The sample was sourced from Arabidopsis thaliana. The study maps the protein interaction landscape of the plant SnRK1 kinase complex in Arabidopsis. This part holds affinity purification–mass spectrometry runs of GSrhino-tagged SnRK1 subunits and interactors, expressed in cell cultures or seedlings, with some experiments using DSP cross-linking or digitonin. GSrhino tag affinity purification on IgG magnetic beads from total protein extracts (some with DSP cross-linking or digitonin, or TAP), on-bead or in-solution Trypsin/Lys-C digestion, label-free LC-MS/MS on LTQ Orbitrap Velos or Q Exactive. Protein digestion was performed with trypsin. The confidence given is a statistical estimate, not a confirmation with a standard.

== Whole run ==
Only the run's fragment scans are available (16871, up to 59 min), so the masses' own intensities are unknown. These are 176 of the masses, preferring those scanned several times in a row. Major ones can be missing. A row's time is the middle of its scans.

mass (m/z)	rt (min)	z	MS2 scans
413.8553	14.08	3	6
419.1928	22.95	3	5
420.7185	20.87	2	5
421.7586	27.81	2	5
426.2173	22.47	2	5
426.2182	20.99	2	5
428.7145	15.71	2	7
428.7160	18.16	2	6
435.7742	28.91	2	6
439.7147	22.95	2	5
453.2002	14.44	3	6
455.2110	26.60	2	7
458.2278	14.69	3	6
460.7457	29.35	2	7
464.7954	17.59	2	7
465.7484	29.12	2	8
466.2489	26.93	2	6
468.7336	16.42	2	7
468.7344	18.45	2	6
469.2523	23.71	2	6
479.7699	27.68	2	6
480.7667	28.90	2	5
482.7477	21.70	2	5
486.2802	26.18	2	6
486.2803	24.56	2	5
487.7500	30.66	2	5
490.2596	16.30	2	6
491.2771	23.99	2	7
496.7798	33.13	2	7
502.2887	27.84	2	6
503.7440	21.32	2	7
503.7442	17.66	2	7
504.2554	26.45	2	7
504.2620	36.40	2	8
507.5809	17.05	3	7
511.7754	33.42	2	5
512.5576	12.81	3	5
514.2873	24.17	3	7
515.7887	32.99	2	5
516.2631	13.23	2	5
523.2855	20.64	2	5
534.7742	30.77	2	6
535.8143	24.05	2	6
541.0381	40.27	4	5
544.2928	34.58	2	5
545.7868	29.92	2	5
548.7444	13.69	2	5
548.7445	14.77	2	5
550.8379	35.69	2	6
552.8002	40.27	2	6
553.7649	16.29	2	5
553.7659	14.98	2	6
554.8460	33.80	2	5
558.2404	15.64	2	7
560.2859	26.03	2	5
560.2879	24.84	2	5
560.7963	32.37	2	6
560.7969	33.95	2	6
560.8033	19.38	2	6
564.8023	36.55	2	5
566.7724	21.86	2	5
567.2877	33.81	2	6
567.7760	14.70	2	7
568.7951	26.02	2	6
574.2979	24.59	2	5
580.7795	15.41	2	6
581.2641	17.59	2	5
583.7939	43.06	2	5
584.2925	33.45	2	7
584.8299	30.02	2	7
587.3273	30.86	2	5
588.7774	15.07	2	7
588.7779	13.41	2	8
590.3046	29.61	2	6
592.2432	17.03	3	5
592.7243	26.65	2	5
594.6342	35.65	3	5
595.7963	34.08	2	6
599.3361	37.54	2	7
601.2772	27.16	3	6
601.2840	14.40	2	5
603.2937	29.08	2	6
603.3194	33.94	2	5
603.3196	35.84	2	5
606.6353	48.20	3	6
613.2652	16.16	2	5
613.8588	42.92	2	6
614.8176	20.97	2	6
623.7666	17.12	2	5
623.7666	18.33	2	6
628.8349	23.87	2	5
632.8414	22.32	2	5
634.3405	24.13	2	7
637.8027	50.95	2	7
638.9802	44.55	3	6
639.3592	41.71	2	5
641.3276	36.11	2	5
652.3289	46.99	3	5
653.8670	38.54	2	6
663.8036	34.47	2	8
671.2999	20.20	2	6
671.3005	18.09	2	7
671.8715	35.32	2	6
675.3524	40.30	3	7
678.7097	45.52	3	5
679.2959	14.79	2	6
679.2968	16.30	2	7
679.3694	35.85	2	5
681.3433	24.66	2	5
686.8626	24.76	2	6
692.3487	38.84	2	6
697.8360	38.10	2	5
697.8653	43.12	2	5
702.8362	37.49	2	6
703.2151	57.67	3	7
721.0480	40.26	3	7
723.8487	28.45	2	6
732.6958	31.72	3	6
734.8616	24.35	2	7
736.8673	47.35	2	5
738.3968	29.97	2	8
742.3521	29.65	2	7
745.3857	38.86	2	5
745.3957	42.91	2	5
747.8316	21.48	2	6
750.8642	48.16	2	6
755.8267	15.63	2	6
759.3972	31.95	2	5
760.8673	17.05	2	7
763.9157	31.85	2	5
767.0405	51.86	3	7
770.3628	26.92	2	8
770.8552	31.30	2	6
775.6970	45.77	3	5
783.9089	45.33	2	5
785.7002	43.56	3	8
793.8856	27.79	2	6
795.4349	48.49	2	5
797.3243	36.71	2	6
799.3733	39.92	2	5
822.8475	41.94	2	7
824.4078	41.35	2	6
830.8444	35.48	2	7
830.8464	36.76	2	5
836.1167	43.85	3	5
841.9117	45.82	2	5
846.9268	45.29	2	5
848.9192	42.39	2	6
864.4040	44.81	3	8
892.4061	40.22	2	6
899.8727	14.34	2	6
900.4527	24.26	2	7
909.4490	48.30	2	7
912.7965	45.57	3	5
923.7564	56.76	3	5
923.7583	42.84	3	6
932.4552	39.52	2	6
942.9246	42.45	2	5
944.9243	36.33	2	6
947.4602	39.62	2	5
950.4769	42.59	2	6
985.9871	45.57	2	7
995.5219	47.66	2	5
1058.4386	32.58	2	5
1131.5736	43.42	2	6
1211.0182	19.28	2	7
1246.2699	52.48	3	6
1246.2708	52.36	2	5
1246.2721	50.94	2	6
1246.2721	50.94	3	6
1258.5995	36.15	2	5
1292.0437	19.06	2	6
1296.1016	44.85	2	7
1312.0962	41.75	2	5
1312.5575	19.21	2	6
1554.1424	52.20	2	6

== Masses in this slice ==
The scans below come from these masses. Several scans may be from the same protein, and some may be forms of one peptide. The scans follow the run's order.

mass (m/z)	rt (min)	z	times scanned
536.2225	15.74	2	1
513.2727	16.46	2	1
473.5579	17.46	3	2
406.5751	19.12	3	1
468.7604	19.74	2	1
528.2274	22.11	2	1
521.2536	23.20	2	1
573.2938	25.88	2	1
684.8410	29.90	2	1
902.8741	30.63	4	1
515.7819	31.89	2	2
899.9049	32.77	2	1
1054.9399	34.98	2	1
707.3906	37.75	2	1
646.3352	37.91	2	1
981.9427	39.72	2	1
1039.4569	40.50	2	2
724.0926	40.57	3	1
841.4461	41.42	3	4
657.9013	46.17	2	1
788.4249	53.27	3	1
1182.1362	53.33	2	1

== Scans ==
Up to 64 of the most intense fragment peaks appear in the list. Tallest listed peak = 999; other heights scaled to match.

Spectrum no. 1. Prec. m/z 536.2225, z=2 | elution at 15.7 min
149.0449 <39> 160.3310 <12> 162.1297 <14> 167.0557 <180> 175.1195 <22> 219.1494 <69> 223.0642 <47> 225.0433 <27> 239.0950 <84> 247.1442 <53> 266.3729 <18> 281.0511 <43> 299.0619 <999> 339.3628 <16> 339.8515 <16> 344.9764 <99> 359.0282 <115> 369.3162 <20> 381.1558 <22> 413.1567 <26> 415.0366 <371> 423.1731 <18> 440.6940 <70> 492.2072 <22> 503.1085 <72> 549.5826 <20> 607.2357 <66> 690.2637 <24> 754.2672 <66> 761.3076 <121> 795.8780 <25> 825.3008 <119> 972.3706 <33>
Call: VFAM(ox)DDSDR (very strong)
Source protein: SUPPRESSOR-OF-WHITE-APRICOT/SURP RNA-binding domain containing protein 1 (SWAP1, O49570)
Fragment matches:
761.3076,y7-CH4SO
825.3008,y7
219.1494,a2
607.2357,y5
754.2672,y6
247.1442,b2
972.3706,y8
413.1567,y7++
175.1195,y1
492.2072,y4
381.1558,y7-CH4SO++

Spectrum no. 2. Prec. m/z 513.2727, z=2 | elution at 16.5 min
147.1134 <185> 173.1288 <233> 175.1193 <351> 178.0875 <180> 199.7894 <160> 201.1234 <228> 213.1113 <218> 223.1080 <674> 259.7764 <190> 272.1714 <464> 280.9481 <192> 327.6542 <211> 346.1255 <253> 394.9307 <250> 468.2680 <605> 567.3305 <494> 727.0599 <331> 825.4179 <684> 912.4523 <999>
Call: ISEEVGHVR (very strong)
Source protein: tRNA (guanine(46)-N(7))-methyltransferase (AXX17_At5g17380, A0A178URH0)
Fragment matches:
912.4523,y8
825.4179,y7
468.2680,y4
567.3305,y5
175.1193,y1
346.1255,int SEE
173.1288,a2
201.1234,b2

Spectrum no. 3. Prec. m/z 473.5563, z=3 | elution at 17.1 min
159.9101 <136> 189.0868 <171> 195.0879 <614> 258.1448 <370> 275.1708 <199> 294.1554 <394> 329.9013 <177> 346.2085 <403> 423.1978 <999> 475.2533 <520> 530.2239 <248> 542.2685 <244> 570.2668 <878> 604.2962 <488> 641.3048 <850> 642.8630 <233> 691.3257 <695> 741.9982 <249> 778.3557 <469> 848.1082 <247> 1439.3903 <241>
Call: GHVEFASSEEAQK (very strong)
Source protein: Nucleolin 1 (NUCL1, Q9FVQ1)
Fragment matches:
423.1978,b4
570.2668,b5
641.3048,b6
691.3257,y6
195.0879,b2
475.2533,y4
604.2962,y5
778.3557,y7
346.2085,y3
294.1554,b3
258.1448,y2-NH3
542.2685,a5
275.1708,y2

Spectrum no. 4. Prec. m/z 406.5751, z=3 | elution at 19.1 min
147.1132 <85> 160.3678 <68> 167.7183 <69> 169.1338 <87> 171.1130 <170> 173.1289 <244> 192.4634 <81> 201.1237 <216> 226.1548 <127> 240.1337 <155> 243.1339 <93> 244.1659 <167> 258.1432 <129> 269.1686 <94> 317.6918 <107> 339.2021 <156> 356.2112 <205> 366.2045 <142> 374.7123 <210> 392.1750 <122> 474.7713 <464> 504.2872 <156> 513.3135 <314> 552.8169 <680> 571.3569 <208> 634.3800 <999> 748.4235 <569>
Call: LGVTVNPHRPK (very strong)
Source protein: Protein FAR1-RELATED SEQUENCE 12 (FRS12, Q3E7I5)
Fragment matches:
634.3800,y5
552.8169,y10++
748.4235,y6
474.7713,y8++
173.1289,int VT-CO
201.1237,int VT
374.7123,y6++
171.1130,b2
244.1659,y2
240.1337,int GVT-H2O
366.2045,y6-NH3++
258.1432,int GVT
226.1548,y2-H2O
317.6918,y5++
269.1686,y4++
147.1132,y1

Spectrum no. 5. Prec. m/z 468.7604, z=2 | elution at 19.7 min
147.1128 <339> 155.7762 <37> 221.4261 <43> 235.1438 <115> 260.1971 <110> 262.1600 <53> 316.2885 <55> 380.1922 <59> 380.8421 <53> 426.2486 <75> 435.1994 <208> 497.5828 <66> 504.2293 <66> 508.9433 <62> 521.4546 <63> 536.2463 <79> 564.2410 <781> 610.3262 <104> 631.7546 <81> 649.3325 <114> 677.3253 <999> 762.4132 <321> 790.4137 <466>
Call: RYDEIIK (strong)
Source protein: Elongation factor 1-alpha 1 (A1, P0DH99) (or a close relative)
Fragment matches:
677.3253,b5
564.2410,b4
790.4137,b6
147.1128,y1
762.4132,a6
435.1994,b3
649.3325,a5
260.1971,y2
536.2463,a4

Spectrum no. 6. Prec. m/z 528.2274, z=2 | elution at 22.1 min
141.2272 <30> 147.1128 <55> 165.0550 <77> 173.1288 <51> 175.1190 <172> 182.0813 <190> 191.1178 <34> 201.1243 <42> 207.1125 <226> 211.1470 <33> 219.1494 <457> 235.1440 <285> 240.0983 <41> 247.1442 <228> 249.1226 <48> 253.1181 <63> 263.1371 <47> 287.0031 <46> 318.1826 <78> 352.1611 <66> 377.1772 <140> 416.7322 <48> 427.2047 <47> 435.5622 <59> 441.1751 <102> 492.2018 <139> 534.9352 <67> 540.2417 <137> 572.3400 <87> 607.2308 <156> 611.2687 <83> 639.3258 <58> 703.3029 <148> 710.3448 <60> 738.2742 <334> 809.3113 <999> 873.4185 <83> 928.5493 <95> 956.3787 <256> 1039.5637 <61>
Relative to scan 1, the neutral mass is about 15.99 Da lighter. Recurring here: scan 1's b2, y1, y4 and y5. Shifted by that mass: that scan's y6 to 738.2742, y7 to 809.3113, y8 to 956.3787.
Call: VFAMDDSDR (very strong)
Source protein: SUPPRESSOR-OF-WHITE-APRICOT/SURP RNA-binding domain containing protein 1 (SWAP1, O49570)
Fragment matches:
809.3113,y7
219.1494,a2
738.2742,y6
956.3787,y8
247.1442,b2
175.1190,y1
607.2308,y5
377.1772,y3
492.2018,y4
318.1826,b3

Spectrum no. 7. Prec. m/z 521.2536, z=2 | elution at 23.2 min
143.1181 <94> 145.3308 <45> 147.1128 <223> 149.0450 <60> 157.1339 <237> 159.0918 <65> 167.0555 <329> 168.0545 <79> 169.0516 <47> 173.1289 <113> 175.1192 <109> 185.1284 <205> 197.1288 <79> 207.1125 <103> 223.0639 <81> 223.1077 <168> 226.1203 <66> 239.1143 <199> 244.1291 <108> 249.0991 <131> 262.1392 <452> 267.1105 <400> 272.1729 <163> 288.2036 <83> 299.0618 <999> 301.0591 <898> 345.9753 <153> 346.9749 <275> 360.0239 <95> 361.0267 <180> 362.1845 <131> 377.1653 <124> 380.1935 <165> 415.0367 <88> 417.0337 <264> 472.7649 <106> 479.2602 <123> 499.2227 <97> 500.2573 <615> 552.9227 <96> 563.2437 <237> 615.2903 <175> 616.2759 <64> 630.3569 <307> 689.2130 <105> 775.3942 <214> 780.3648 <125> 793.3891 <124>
Call: HELVWDDK (very strong)
Source protein: CCR4-NOT transcription complex subunit 11 (AN1_LOCUS22628, A0A654G253)
Fragment matches:
262.1392,y2
267.1105,b2
563.2437,y4
147.1128,y1
775.3942,y6
239.1143,a2
380.1935,b3
249.0991,b2-H2O
362.1845,b3-H2O
780.3648,b6
377.1653,y3
479.2602,b4
244.1291,y2-H2O
159.0918,Imm-W

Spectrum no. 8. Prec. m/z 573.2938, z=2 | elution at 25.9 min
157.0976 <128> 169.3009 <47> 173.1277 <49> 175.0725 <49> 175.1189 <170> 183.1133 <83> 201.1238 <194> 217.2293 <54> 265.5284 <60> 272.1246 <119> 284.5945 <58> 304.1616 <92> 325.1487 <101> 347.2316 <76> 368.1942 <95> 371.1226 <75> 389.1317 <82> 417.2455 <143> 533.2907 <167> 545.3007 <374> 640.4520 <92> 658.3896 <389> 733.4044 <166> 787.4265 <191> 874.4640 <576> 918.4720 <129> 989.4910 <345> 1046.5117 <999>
Call: VGDSELQLER (very strong)
Source protein: Tubulin beta-7 chain (TUBB7, P29515)
Fragment matches:
1046.5117,y9
874.4640,y7
658.3896,y5
545.3007,y4
989.4910,y8
787.4265,y6
175.1189,y1
417.2455,y3
157.0976,b2
272.1246,b3
304.1616,y2
389.1317,int GDSE

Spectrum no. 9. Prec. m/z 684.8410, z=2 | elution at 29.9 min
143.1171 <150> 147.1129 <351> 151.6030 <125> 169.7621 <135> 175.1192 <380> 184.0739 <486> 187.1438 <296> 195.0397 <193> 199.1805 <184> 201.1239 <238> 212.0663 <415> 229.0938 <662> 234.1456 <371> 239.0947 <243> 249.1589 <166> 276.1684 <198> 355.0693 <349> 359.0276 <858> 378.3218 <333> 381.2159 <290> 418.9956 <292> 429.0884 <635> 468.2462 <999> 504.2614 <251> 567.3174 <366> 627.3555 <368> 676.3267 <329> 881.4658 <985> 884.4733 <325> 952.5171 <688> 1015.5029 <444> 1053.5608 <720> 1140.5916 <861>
Call: NNSTASNLVSFSK (very strong)
Source protein: Polyribonucleotide nucleotidyltransferase 2, mitochondrial (PNP2, Q9S7G6)
Fragment matches:
468.2462,y4
881.4658,y8
1140.5916,y11
1053.5608,y10
952.5171,y9
229.0938,b2
212.0663,b2-NH3
234.1456,y2
567.3174,y5
147.1129,y1
676.3267,prec-NH3++
381.2159,y3

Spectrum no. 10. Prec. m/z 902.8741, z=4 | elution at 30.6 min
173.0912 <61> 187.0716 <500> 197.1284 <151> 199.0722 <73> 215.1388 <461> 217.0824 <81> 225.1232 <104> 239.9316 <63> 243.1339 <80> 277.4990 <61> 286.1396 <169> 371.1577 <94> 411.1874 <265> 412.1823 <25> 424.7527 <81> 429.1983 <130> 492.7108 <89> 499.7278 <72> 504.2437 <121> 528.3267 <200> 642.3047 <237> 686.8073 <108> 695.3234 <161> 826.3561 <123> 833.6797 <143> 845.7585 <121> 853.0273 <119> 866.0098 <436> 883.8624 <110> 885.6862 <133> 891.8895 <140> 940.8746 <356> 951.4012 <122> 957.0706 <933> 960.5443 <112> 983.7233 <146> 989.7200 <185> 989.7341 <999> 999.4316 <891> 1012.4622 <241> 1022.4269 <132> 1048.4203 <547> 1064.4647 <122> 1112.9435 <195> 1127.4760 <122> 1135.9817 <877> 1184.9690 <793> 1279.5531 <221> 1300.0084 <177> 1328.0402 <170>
Call: EIGEVNPSEGPMGSESQDDYDNYERDS(ph)PQRK (strong)
Source protein: SUPPRESSOR-OF-WHITE-APRICOT/SURP RNA-binding domain containing protein 1 (SWAP1, O49570)
Fragment matches:
989.7341,y25+++
999.4316,y16-H3PO4++
1135.9817,y19-H3PO4++
1184.9690,y19++
1048.4203,y16++
187.0716,int GE
215.1388,a2
940.8746,y14++
411.1874,b4-H2O
1012.4622,b10
642.3047,b6
1279.5531,b13-H2O
528.3267,y4
1112.9435,y17++
286.1396,int GEV
695.3234,y5
891.8895,y14-H3PO4++
429.1983,b4
686.8073,y10++
225.1232,b2-H2O
371.1577,int PSEG
217.0824,int SE
243.1339,b2
199.0722,int SE-H2O

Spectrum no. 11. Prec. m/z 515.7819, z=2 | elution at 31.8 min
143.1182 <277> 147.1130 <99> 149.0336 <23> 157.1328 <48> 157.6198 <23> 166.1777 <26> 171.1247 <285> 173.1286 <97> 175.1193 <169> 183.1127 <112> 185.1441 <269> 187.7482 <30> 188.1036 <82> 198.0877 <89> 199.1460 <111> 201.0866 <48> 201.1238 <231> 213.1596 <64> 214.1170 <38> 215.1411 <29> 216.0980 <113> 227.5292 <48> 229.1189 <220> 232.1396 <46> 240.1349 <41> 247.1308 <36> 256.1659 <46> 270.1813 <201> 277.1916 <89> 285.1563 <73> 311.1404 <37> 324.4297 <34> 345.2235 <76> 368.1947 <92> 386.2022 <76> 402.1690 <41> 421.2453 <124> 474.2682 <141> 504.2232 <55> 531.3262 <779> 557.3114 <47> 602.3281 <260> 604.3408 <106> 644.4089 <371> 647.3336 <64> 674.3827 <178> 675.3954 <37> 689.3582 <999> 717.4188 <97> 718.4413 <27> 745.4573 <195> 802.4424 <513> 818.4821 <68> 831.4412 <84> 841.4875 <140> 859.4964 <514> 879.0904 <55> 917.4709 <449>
Call: LDISQELGR (very strong)
Source protein: hypothetical protein (At5g12120, A0A178U7T2)
Fragment matches:
689.3582,y6
802.4424,y7
917.4709,y8
602.3281,y5
201.1238,a2
229.1189,b2
175.1193,y1
474.2682,y4
345.2235,y3
232.1396,y2

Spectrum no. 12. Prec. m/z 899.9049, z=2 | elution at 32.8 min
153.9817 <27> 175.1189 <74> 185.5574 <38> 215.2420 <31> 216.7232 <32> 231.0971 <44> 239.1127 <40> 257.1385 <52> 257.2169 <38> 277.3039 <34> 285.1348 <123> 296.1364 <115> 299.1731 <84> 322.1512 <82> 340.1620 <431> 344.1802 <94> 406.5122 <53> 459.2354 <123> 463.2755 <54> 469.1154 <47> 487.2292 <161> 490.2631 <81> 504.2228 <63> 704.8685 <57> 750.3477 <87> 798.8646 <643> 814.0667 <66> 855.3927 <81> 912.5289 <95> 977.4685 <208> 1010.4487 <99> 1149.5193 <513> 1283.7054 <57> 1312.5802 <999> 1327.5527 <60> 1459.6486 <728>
Call: TTHFYGDQVMESVER (very strong)
Source protein: FCS-Like Zinc finger 10 (FLZ10, Q9LYE4)
Fragment matches:
1312.5802,y11
1459.6486,y12
798.8646,y13++
1149.5193,y10
340.1620,b3
977.4685,y8
487.2292,b4
285.1348,int HF
459.2354,a4
750.3477,y6
322.1512,b3-H2O
490.2631,y4
175.1189,y1
257.1385,int HF-CO
239.1127,int TH

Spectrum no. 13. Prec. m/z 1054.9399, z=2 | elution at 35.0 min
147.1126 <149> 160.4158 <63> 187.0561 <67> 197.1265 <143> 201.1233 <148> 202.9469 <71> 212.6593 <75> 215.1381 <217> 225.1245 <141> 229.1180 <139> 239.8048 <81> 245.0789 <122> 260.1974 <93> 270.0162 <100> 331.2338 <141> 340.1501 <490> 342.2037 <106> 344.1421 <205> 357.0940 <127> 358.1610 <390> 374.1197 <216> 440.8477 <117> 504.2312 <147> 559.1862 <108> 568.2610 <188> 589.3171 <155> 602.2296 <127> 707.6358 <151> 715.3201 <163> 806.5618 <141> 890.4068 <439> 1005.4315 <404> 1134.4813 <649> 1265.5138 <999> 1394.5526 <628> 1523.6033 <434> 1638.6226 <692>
Call: EIDLDEEMEDGDEEEAIK (very strong)
Source protein: FCS-Like Zinc finger 10 (FLZ10, Q9LYE4)
Fragment matches:
1265.5138,y11
1638.6226,y14
1134.4813,y10
1394.5526,y12
340.1501,b3-H2O
890.4068,y8
1523.6033,y13
1005.4315,y9
358.1610,b3
215.1381,a2
374.1197,int DEE
344.1421,int DLD
568.2610,b5-H2O
715.3201,b6
589.3171,y5
147.1126,y1
201.1233,int ID-CO
225.1245,b2-H2O
331.2338,y3
229.1180,int ID
342.2037,int IDL
260.1974,y2

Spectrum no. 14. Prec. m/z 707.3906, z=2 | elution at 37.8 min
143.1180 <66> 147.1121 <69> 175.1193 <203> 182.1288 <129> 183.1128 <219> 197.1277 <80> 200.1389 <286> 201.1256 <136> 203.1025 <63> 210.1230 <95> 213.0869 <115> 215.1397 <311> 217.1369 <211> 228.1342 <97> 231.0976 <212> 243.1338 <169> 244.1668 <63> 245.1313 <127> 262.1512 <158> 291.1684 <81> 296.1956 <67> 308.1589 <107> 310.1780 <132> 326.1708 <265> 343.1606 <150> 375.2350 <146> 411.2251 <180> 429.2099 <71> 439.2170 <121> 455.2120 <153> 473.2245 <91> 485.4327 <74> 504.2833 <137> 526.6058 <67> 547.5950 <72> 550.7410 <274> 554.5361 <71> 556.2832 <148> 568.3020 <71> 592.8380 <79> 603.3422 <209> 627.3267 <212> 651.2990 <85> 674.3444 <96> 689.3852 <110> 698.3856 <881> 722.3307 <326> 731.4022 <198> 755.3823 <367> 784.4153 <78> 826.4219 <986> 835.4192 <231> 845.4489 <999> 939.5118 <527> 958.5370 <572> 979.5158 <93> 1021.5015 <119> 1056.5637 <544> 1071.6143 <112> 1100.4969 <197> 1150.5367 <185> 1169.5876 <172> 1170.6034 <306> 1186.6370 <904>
Call: QVDLLNQVEISR (very strong)
Source protein: F-box/kelch-repeat protein At1g24800 (At1g24800, P0DI02)
Fragment matches:
845.4489,y7
1186.6370,y10
698.3856,prec-H2O++
958.5370,y8
200.1389,a2
603.3422,y5
175.1193,y1
731.4022,y6
262.1512,y2
343.1606,b3
375.2350,y3
504.2833,y4
439.2170,b4-NH3
1071.6143,y9
228.1342,b2
210.1230,b2-H2O

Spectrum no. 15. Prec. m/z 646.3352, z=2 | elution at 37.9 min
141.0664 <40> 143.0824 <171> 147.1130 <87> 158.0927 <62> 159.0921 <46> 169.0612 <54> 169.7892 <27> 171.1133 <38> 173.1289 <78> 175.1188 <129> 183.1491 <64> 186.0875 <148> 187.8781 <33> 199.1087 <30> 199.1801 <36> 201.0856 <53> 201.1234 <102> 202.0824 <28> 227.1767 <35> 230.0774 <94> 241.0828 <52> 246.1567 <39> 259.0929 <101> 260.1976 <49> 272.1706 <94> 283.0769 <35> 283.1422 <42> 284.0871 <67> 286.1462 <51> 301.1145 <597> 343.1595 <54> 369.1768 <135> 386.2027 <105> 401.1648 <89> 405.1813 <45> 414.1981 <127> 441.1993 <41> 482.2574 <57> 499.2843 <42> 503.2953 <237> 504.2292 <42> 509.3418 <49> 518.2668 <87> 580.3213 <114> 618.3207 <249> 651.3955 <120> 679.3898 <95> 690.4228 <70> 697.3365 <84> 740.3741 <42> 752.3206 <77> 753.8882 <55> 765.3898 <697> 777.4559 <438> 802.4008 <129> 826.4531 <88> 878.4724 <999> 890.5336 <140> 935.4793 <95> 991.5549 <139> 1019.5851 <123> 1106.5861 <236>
Call: ANDILFDSLQR (very strong)
Source protein: SUPPRESSOR-OF-WHITE-APRICOT/SURP RNA-binding domain containing protein 1 (SWAP1, O49570)
Fragment matches:
878.4724,y7
765.3898,y6
301.1145,b3
618.3207,y5
503.2953,y4
1106.5861,y9
186.0875,b2
991.5549,y8
175.1188,y1
414.1981,b4
386.2027,a4
201.1234,int SL
230.0774,int ND
173.1289,int SL-CO
284.0871,b3-NH3
158.0927,a2
169.0612,b2-NH3
343.1595,int NDI
199.1801,int IL-CO
227.1767,int IL
202.0824,int ND-CO

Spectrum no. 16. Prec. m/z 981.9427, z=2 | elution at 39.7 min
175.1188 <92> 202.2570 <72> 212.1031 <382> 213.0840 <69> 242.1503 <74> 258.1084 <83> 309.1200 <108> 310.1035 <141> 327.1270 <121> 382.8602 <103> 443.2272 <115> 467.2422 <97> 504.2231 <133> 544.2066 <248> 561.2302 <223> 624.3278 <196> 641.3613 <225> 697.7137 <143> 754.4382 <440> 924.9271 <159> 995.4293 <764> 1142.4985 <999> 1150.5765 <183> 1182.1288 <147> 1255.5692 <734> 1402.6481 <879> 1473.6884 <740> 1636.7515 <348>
Call: NPDYAFLFGGEGHGYYR (very strong)
Source protein: SUPPRESSOR-OF-WHITE-APRICOT/SURP RNA-binding domain containing protein 1 (SWAP1, O49570)
Fragment matches:
1142.4985,y10
1402.6481,y12
995.4293,y9
1473.6884,y13
1255.5692,y11
212.1031,b2
1636.7515,y14
544.2066,b5-NH3
561.2302,b5
924.9271,y16++
310.1035,b3-NH3
327.1270,b3
309.1200,b3-H2O
175.1188,y1

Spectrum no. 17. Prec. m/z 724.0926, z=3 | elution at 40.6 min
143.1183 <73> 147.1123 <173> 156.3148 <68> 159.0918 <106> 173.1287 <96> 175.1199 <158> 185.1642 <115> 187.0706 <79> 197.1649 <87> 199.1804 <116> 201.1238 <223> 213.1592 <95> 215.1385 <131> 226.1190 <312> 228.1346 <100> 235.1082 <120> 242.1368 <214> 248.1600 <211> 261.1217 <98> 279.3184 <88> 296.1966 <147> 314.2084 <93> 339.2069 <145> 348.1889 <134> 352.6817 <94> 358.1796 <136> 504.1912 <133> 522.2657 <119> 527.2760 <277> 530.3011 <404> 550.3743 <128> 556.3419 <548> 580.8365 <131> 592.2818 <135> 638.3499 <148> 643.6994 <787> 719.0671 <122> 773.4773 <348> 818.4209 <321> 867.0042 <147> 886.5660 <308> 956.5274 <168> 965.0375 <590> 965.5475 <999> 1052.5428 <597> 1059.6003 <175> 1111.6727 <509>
Call: KLPQLVEHNPQIAVEILTK (strong)
Source protein: CCR4-NOT transcription complex subunit 11 (AN1_LOCUS22628, A0A654G253)
Fragment matches:
965.5475,y17++ isotope
643.6994,y17+++
965.0375,y17++
556.3419,y10++
1111.6727,y10
530.3011,b9++
773.4773,y7
886.5660,y8
248.1600,y2
1059.6003,b9
147.1123,y1
956.5274,y17-NH3++
638.3499,int PQIAVE

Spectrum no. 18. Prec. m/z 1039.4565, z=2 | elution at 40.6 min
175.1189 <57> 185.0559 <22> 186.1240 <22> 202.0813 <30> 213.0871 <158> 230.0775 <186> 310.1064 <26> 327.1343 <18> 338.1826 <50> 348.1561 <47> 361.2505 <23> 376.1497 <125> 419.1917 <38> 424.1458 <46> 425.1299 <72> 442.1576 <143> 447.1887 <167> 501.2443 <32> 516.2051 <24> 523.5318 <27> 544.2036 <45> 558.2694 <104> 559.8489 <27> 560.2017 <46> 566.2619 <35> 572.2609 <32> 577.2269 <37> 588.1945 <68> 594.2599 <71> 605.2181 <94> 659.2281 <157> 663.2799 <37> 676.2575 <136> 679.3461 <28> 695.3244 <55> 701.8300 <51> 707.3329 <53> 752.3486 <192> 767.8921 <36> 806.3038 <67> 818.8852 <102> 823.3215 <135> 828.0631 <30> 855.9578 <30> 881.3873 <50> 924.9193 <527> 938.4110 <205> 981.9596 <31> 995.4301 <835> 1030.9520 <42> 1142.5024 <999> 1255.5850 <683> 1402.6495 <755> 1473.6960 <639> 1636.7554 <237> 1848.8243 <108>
Compared with scan 16, this peptide measures about 115.03 Da heavier. The peaks in common include that scan's y1, y9, y10, y11, y12, y13, y14 and y16++. Shifted by that mass: that scan's b2 to 327.1343 (b3 here), b3 to 442.1576 (b4 here), b5 to 676.2575 (b6 here).
Call: DNPDYAFLFGGEGHGYYR (very strong)
Source protein: SUPPRESSOR-OF-WHITE-APRICOT/SURP RNA-binding domain containing protein 1 (SWAP1, O49570)
Fragment matches:
1142.5024,y10
995.4301,y9
1402.6495,y12
1255.5850,y11
1473.6960,y13
924.9193,y16++
1636.7554,y14
938.4110,y8
752.3486,y6
230.0775,b2
447.1887,int PDYA
213.0871,int PD
659.2281,b6-NH3
442.1576,b4
676.2575,b6
823.3215,b7
376.1497,int PDY
1848.8243,y16
558.2694,y4
818.8852,y14++
605.2181,b5
425.1299,b4-NH3
594.2599,int PDYAF
588.1945,b5-NH3
806.3038,b7-NH3
175.1189,y1
695.3244,y5
701.8300,y12++
338.1826,y2
881.3873,y7
424.1458,b4-H2O
1030.9520,prec-NH3++
577.2269,a5
501.2443,y3
202.0813,a2
310.1064,b3-NH3
327.1343,b3

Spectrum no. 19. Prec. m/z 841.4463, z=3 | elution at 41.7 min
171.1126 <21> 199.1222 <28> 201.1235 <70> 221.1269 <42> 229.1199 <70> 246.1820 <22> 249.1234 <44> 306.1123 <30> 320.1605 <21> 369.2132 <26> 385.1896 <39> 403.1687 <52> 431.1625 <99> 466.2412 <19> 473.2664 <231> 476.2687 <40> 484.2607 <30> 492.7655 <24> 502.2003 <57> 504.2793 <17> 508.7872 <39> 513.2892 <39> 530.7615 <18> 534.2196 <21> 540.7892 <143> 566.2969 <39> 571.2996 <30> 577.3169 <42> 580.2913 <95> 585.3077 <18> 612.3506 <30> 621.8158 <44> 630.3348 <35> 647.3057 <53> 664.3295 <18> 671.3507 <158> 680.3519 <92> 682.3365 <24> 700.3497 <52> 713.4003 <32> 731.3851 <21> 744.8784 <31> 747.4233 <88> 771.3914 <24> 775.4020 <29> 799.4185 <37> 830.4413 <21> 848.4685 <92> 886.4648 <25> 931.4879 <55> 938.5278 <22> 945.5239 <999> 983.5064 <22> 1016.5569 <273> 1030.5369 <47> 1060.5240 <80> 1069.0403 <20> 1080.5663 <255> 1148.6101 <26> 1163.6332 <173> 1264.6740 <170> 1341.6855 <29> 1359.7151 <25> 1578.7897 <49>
Call: VETGM(ox)IKPGMVVTFAPTGLTTEVK (very strong)
Source protein: Elongation factor 1-alpha 1 (A1, P0DH99)
Fragment matches:
945.5239,y9
1016.5569,y10
473.2664,y9++
1163.6332,y11
1264.6740,y12
671.3507,b13-H2O++
580.2913,b11++
848.4685,y8
680.3519,b13++
747.4233,y7
1060.5240,b10
201.1235,a2
229.1199,b2
647.3057,b6
249.1234,int TF
577.3169,y5
221.1269,int TF-CO
476.2687,y4
508.7872,y10++
385.1896,int PGMV
744.8784,b14-H2O++
484.2607,int PGMVV
306.1123,int TGM(ox)
571.2996,b11-H2O++
1341.6855,b13-H2O
775.4020,b7
369.2132,int PTGL
1359.7151,b13
246.1820,y2
938.5278,y18++
534.2196,b5
171.1126,int GL
320.1605,int TFA
585.3077,int PGMVVT
530.7615,b10++

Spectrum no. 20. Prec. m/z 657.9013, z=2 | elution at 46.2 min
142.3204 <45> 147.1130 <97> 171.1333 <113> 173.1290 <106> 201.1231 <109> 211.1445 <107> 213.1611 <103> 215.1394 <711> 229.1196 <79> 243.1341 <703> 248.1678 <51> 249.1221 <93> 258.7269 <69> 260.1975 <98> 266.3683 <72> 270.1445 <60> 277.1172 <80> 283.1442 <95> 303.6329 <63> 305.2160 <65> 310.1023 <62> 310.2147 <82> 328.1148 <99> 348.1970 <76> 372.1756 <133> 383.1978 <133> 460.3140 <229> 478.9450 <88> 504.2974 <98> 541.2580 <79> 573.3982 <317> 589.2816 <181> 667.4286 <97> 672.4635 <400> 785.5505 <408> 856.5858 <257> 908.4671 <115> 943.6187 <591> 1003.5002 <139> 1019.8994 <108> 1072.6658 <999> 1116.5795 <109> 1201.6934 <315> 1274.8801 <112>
Call: IEESAIVLSLLK (very strong)
Source protein: CCR4-NOT transcription complex subunit 11 (AN1_LOCUS22628, A0A654G253)
Fragment matches:
1072.6658,y10
215.1394,a2
243.1341,b2
943.6187,y9
785.5505,y7
672.4635,y6
573.3982,y5
856.5858,y8
460.3140,y4
372.1756,b3
201.1231,int LS
173.1290,int LS-CO
213.1611,int IV
260.1975,y2
147.1130,y1

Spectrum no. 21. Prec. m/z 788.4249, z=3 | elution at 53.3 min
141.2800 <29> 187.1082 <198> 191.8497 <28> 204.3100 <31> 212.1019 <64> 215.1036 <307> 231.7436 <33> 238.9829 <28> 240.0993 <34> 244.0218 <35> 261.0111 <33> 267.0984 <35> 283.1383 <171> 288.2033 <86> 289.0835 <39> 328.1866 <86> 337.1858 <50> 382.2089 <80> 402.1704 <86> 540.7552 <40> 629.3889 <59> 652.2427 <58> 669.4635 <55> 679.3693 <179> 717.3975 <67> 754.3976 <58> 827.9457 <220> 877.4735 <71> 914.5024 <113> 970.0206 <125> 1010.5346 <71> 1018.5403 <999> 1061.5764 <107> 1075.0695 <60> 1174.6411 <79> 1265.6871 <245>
Call: DVIPNAVFEIGHDVIDVLELR (strong)
Source protein: FCS-Like Zinc finger 10 (FLZ10, Q9LYE4)
Fragment matches:
1018.5403,y18++
215.1036,b2
1265.6871,y11
827.9457,y14++
187.1082,a2
679.3693,y18+++
283.1383,int PNA
970.0206,y17++
328.1866,b3
288.2033,y2
382.2089,int PNAV
877.4735,y15++
212.1019,int PN
1075.0695,y19++
629.3889,y5
754.3976,y13++

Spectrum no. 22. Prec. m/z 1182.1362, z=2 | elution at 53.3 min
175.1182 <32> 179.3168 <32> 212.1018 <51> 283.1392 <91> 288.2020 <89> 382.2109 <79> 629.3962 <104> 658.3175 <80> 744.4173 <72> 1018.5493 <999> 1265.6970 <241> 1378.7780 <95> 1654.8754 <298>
The same neutral mass as scan 21, at another charge and at about the same time. Recurring here: that scan's y2, y5, y11 and y18++.
Call: DVIPNAVFEIGHDVIDVLELR (strong)
Source protein: FCS-Like Zinc finger 10 (FLZ10, Q9LYE4)
Fragment matches:
1018.5493,y18++
1654.8754,y14
1265.6970,y11
629.3962,y5
1378.7780,y12
283.1392,int PNA
288.2020,y2
658.3175,int PNAVFE
744.4173,y6
212.1018,int PN
175.1182,y1

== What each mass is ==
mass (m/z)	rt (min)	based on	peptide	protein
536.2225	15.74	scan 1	VFAM(ox)DDSDR	SWAP1
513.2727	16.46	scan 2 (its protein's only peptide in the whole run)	ISEEVGHVR	tRNA (guanine(46)-N(7))-methyltransferase (A0A178URH0) (rests on one peptide)
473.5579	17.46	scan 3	GHVEFASSEEAQK	NUCL1
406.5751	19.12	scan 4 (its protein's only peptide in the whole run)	LGVTVNPHRPK	FRS12 (rests on one peptide)
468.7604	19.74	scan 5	RYDEIIK	A1 (or a close relative)
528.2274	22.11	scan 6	VFAMDDSDR	SWAP1
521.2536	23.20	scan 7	HELVWDDK	CCR4-NOT transcription complex subunit 11 (A0A654G253)
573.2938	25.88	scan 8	VGDSELQLER	TUBB7
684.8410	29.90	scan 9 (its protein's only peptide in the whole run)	NNSTASNLVSFSK	PNP2 (rests on one peptide)
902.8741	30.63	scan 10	EIGEVNPSEGPMGSESQDDYDNYERDS(ph)PQRK	SWAP1
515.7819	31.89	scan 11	LDISQELGR	hypothetical protein (A0A178U7T2)
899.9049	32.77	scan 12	TTHFYGDQVMESVER	FLZ10
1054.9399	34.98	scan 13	EIDLDEEMEDGDEEEAIK	FLZ10
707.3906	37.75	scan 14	QVDLLNQVEISR	At1g24800
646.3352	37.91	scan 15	ANDILFDSLQR	SWAP1
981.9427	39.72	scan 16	NPDYAFLFGGEGHGYYR	SWAP1
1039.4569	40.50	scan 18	DNPDYAFLFGGEGHGYYR	SWAP1
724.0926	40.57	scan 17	KLPQLVEHNPQIAVEILTK	CCR4-NOT transcription complex subunit 11 (A0A654G253)
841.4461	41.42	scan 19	VETGM(ox)IKPGMVVTFAPTGLTTEVK	A1
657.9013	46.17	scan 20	IEESAIVLSLLK	CCR4-NOT transcription complex subunit 11 (A0A654G253)
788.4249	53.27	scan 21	DVIPNAVFEIGHDVIDVLELR	FLZ10
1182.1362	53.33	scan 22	DVIPNAVFEIGHDVIDVLELR	FLZ10

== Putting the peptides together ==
- Scans 1, 6, 10, 15, 16 and 18: 5 peptides of SUPPRESSOR-OF-WHITE-APRICOT/SURP RNA-binding domain containing protein 1 (SWAP1, O49570). These scans cover residues 154-171, 314-322, 330-340 and 546-576 of its 650 residues.
- Scans 5 and 19: 2 peptides of Elongation factor 1-alpha 1 (A1, P0DH99). These scans cover residues 166-172 and 255-278 of its 449 residues. 1 of the peptides could also come from a close relative.
- Scans 7, 17 and 20: 3 peptides of CCR4-NOT transcription complex subunit 11 (AN1_LOCUS22628, A0A654G253). These scans cover residues 11-22, 252-259 and 310-328 of its 445 residues.
- Scans 12, 13, 21 and 22: 3 peptides of FCS-Like Zinc finger 10 (FLZ10, Q9LYE4). These scans cover residues 143-163, 222-236 and 306-323 of its 344 residues.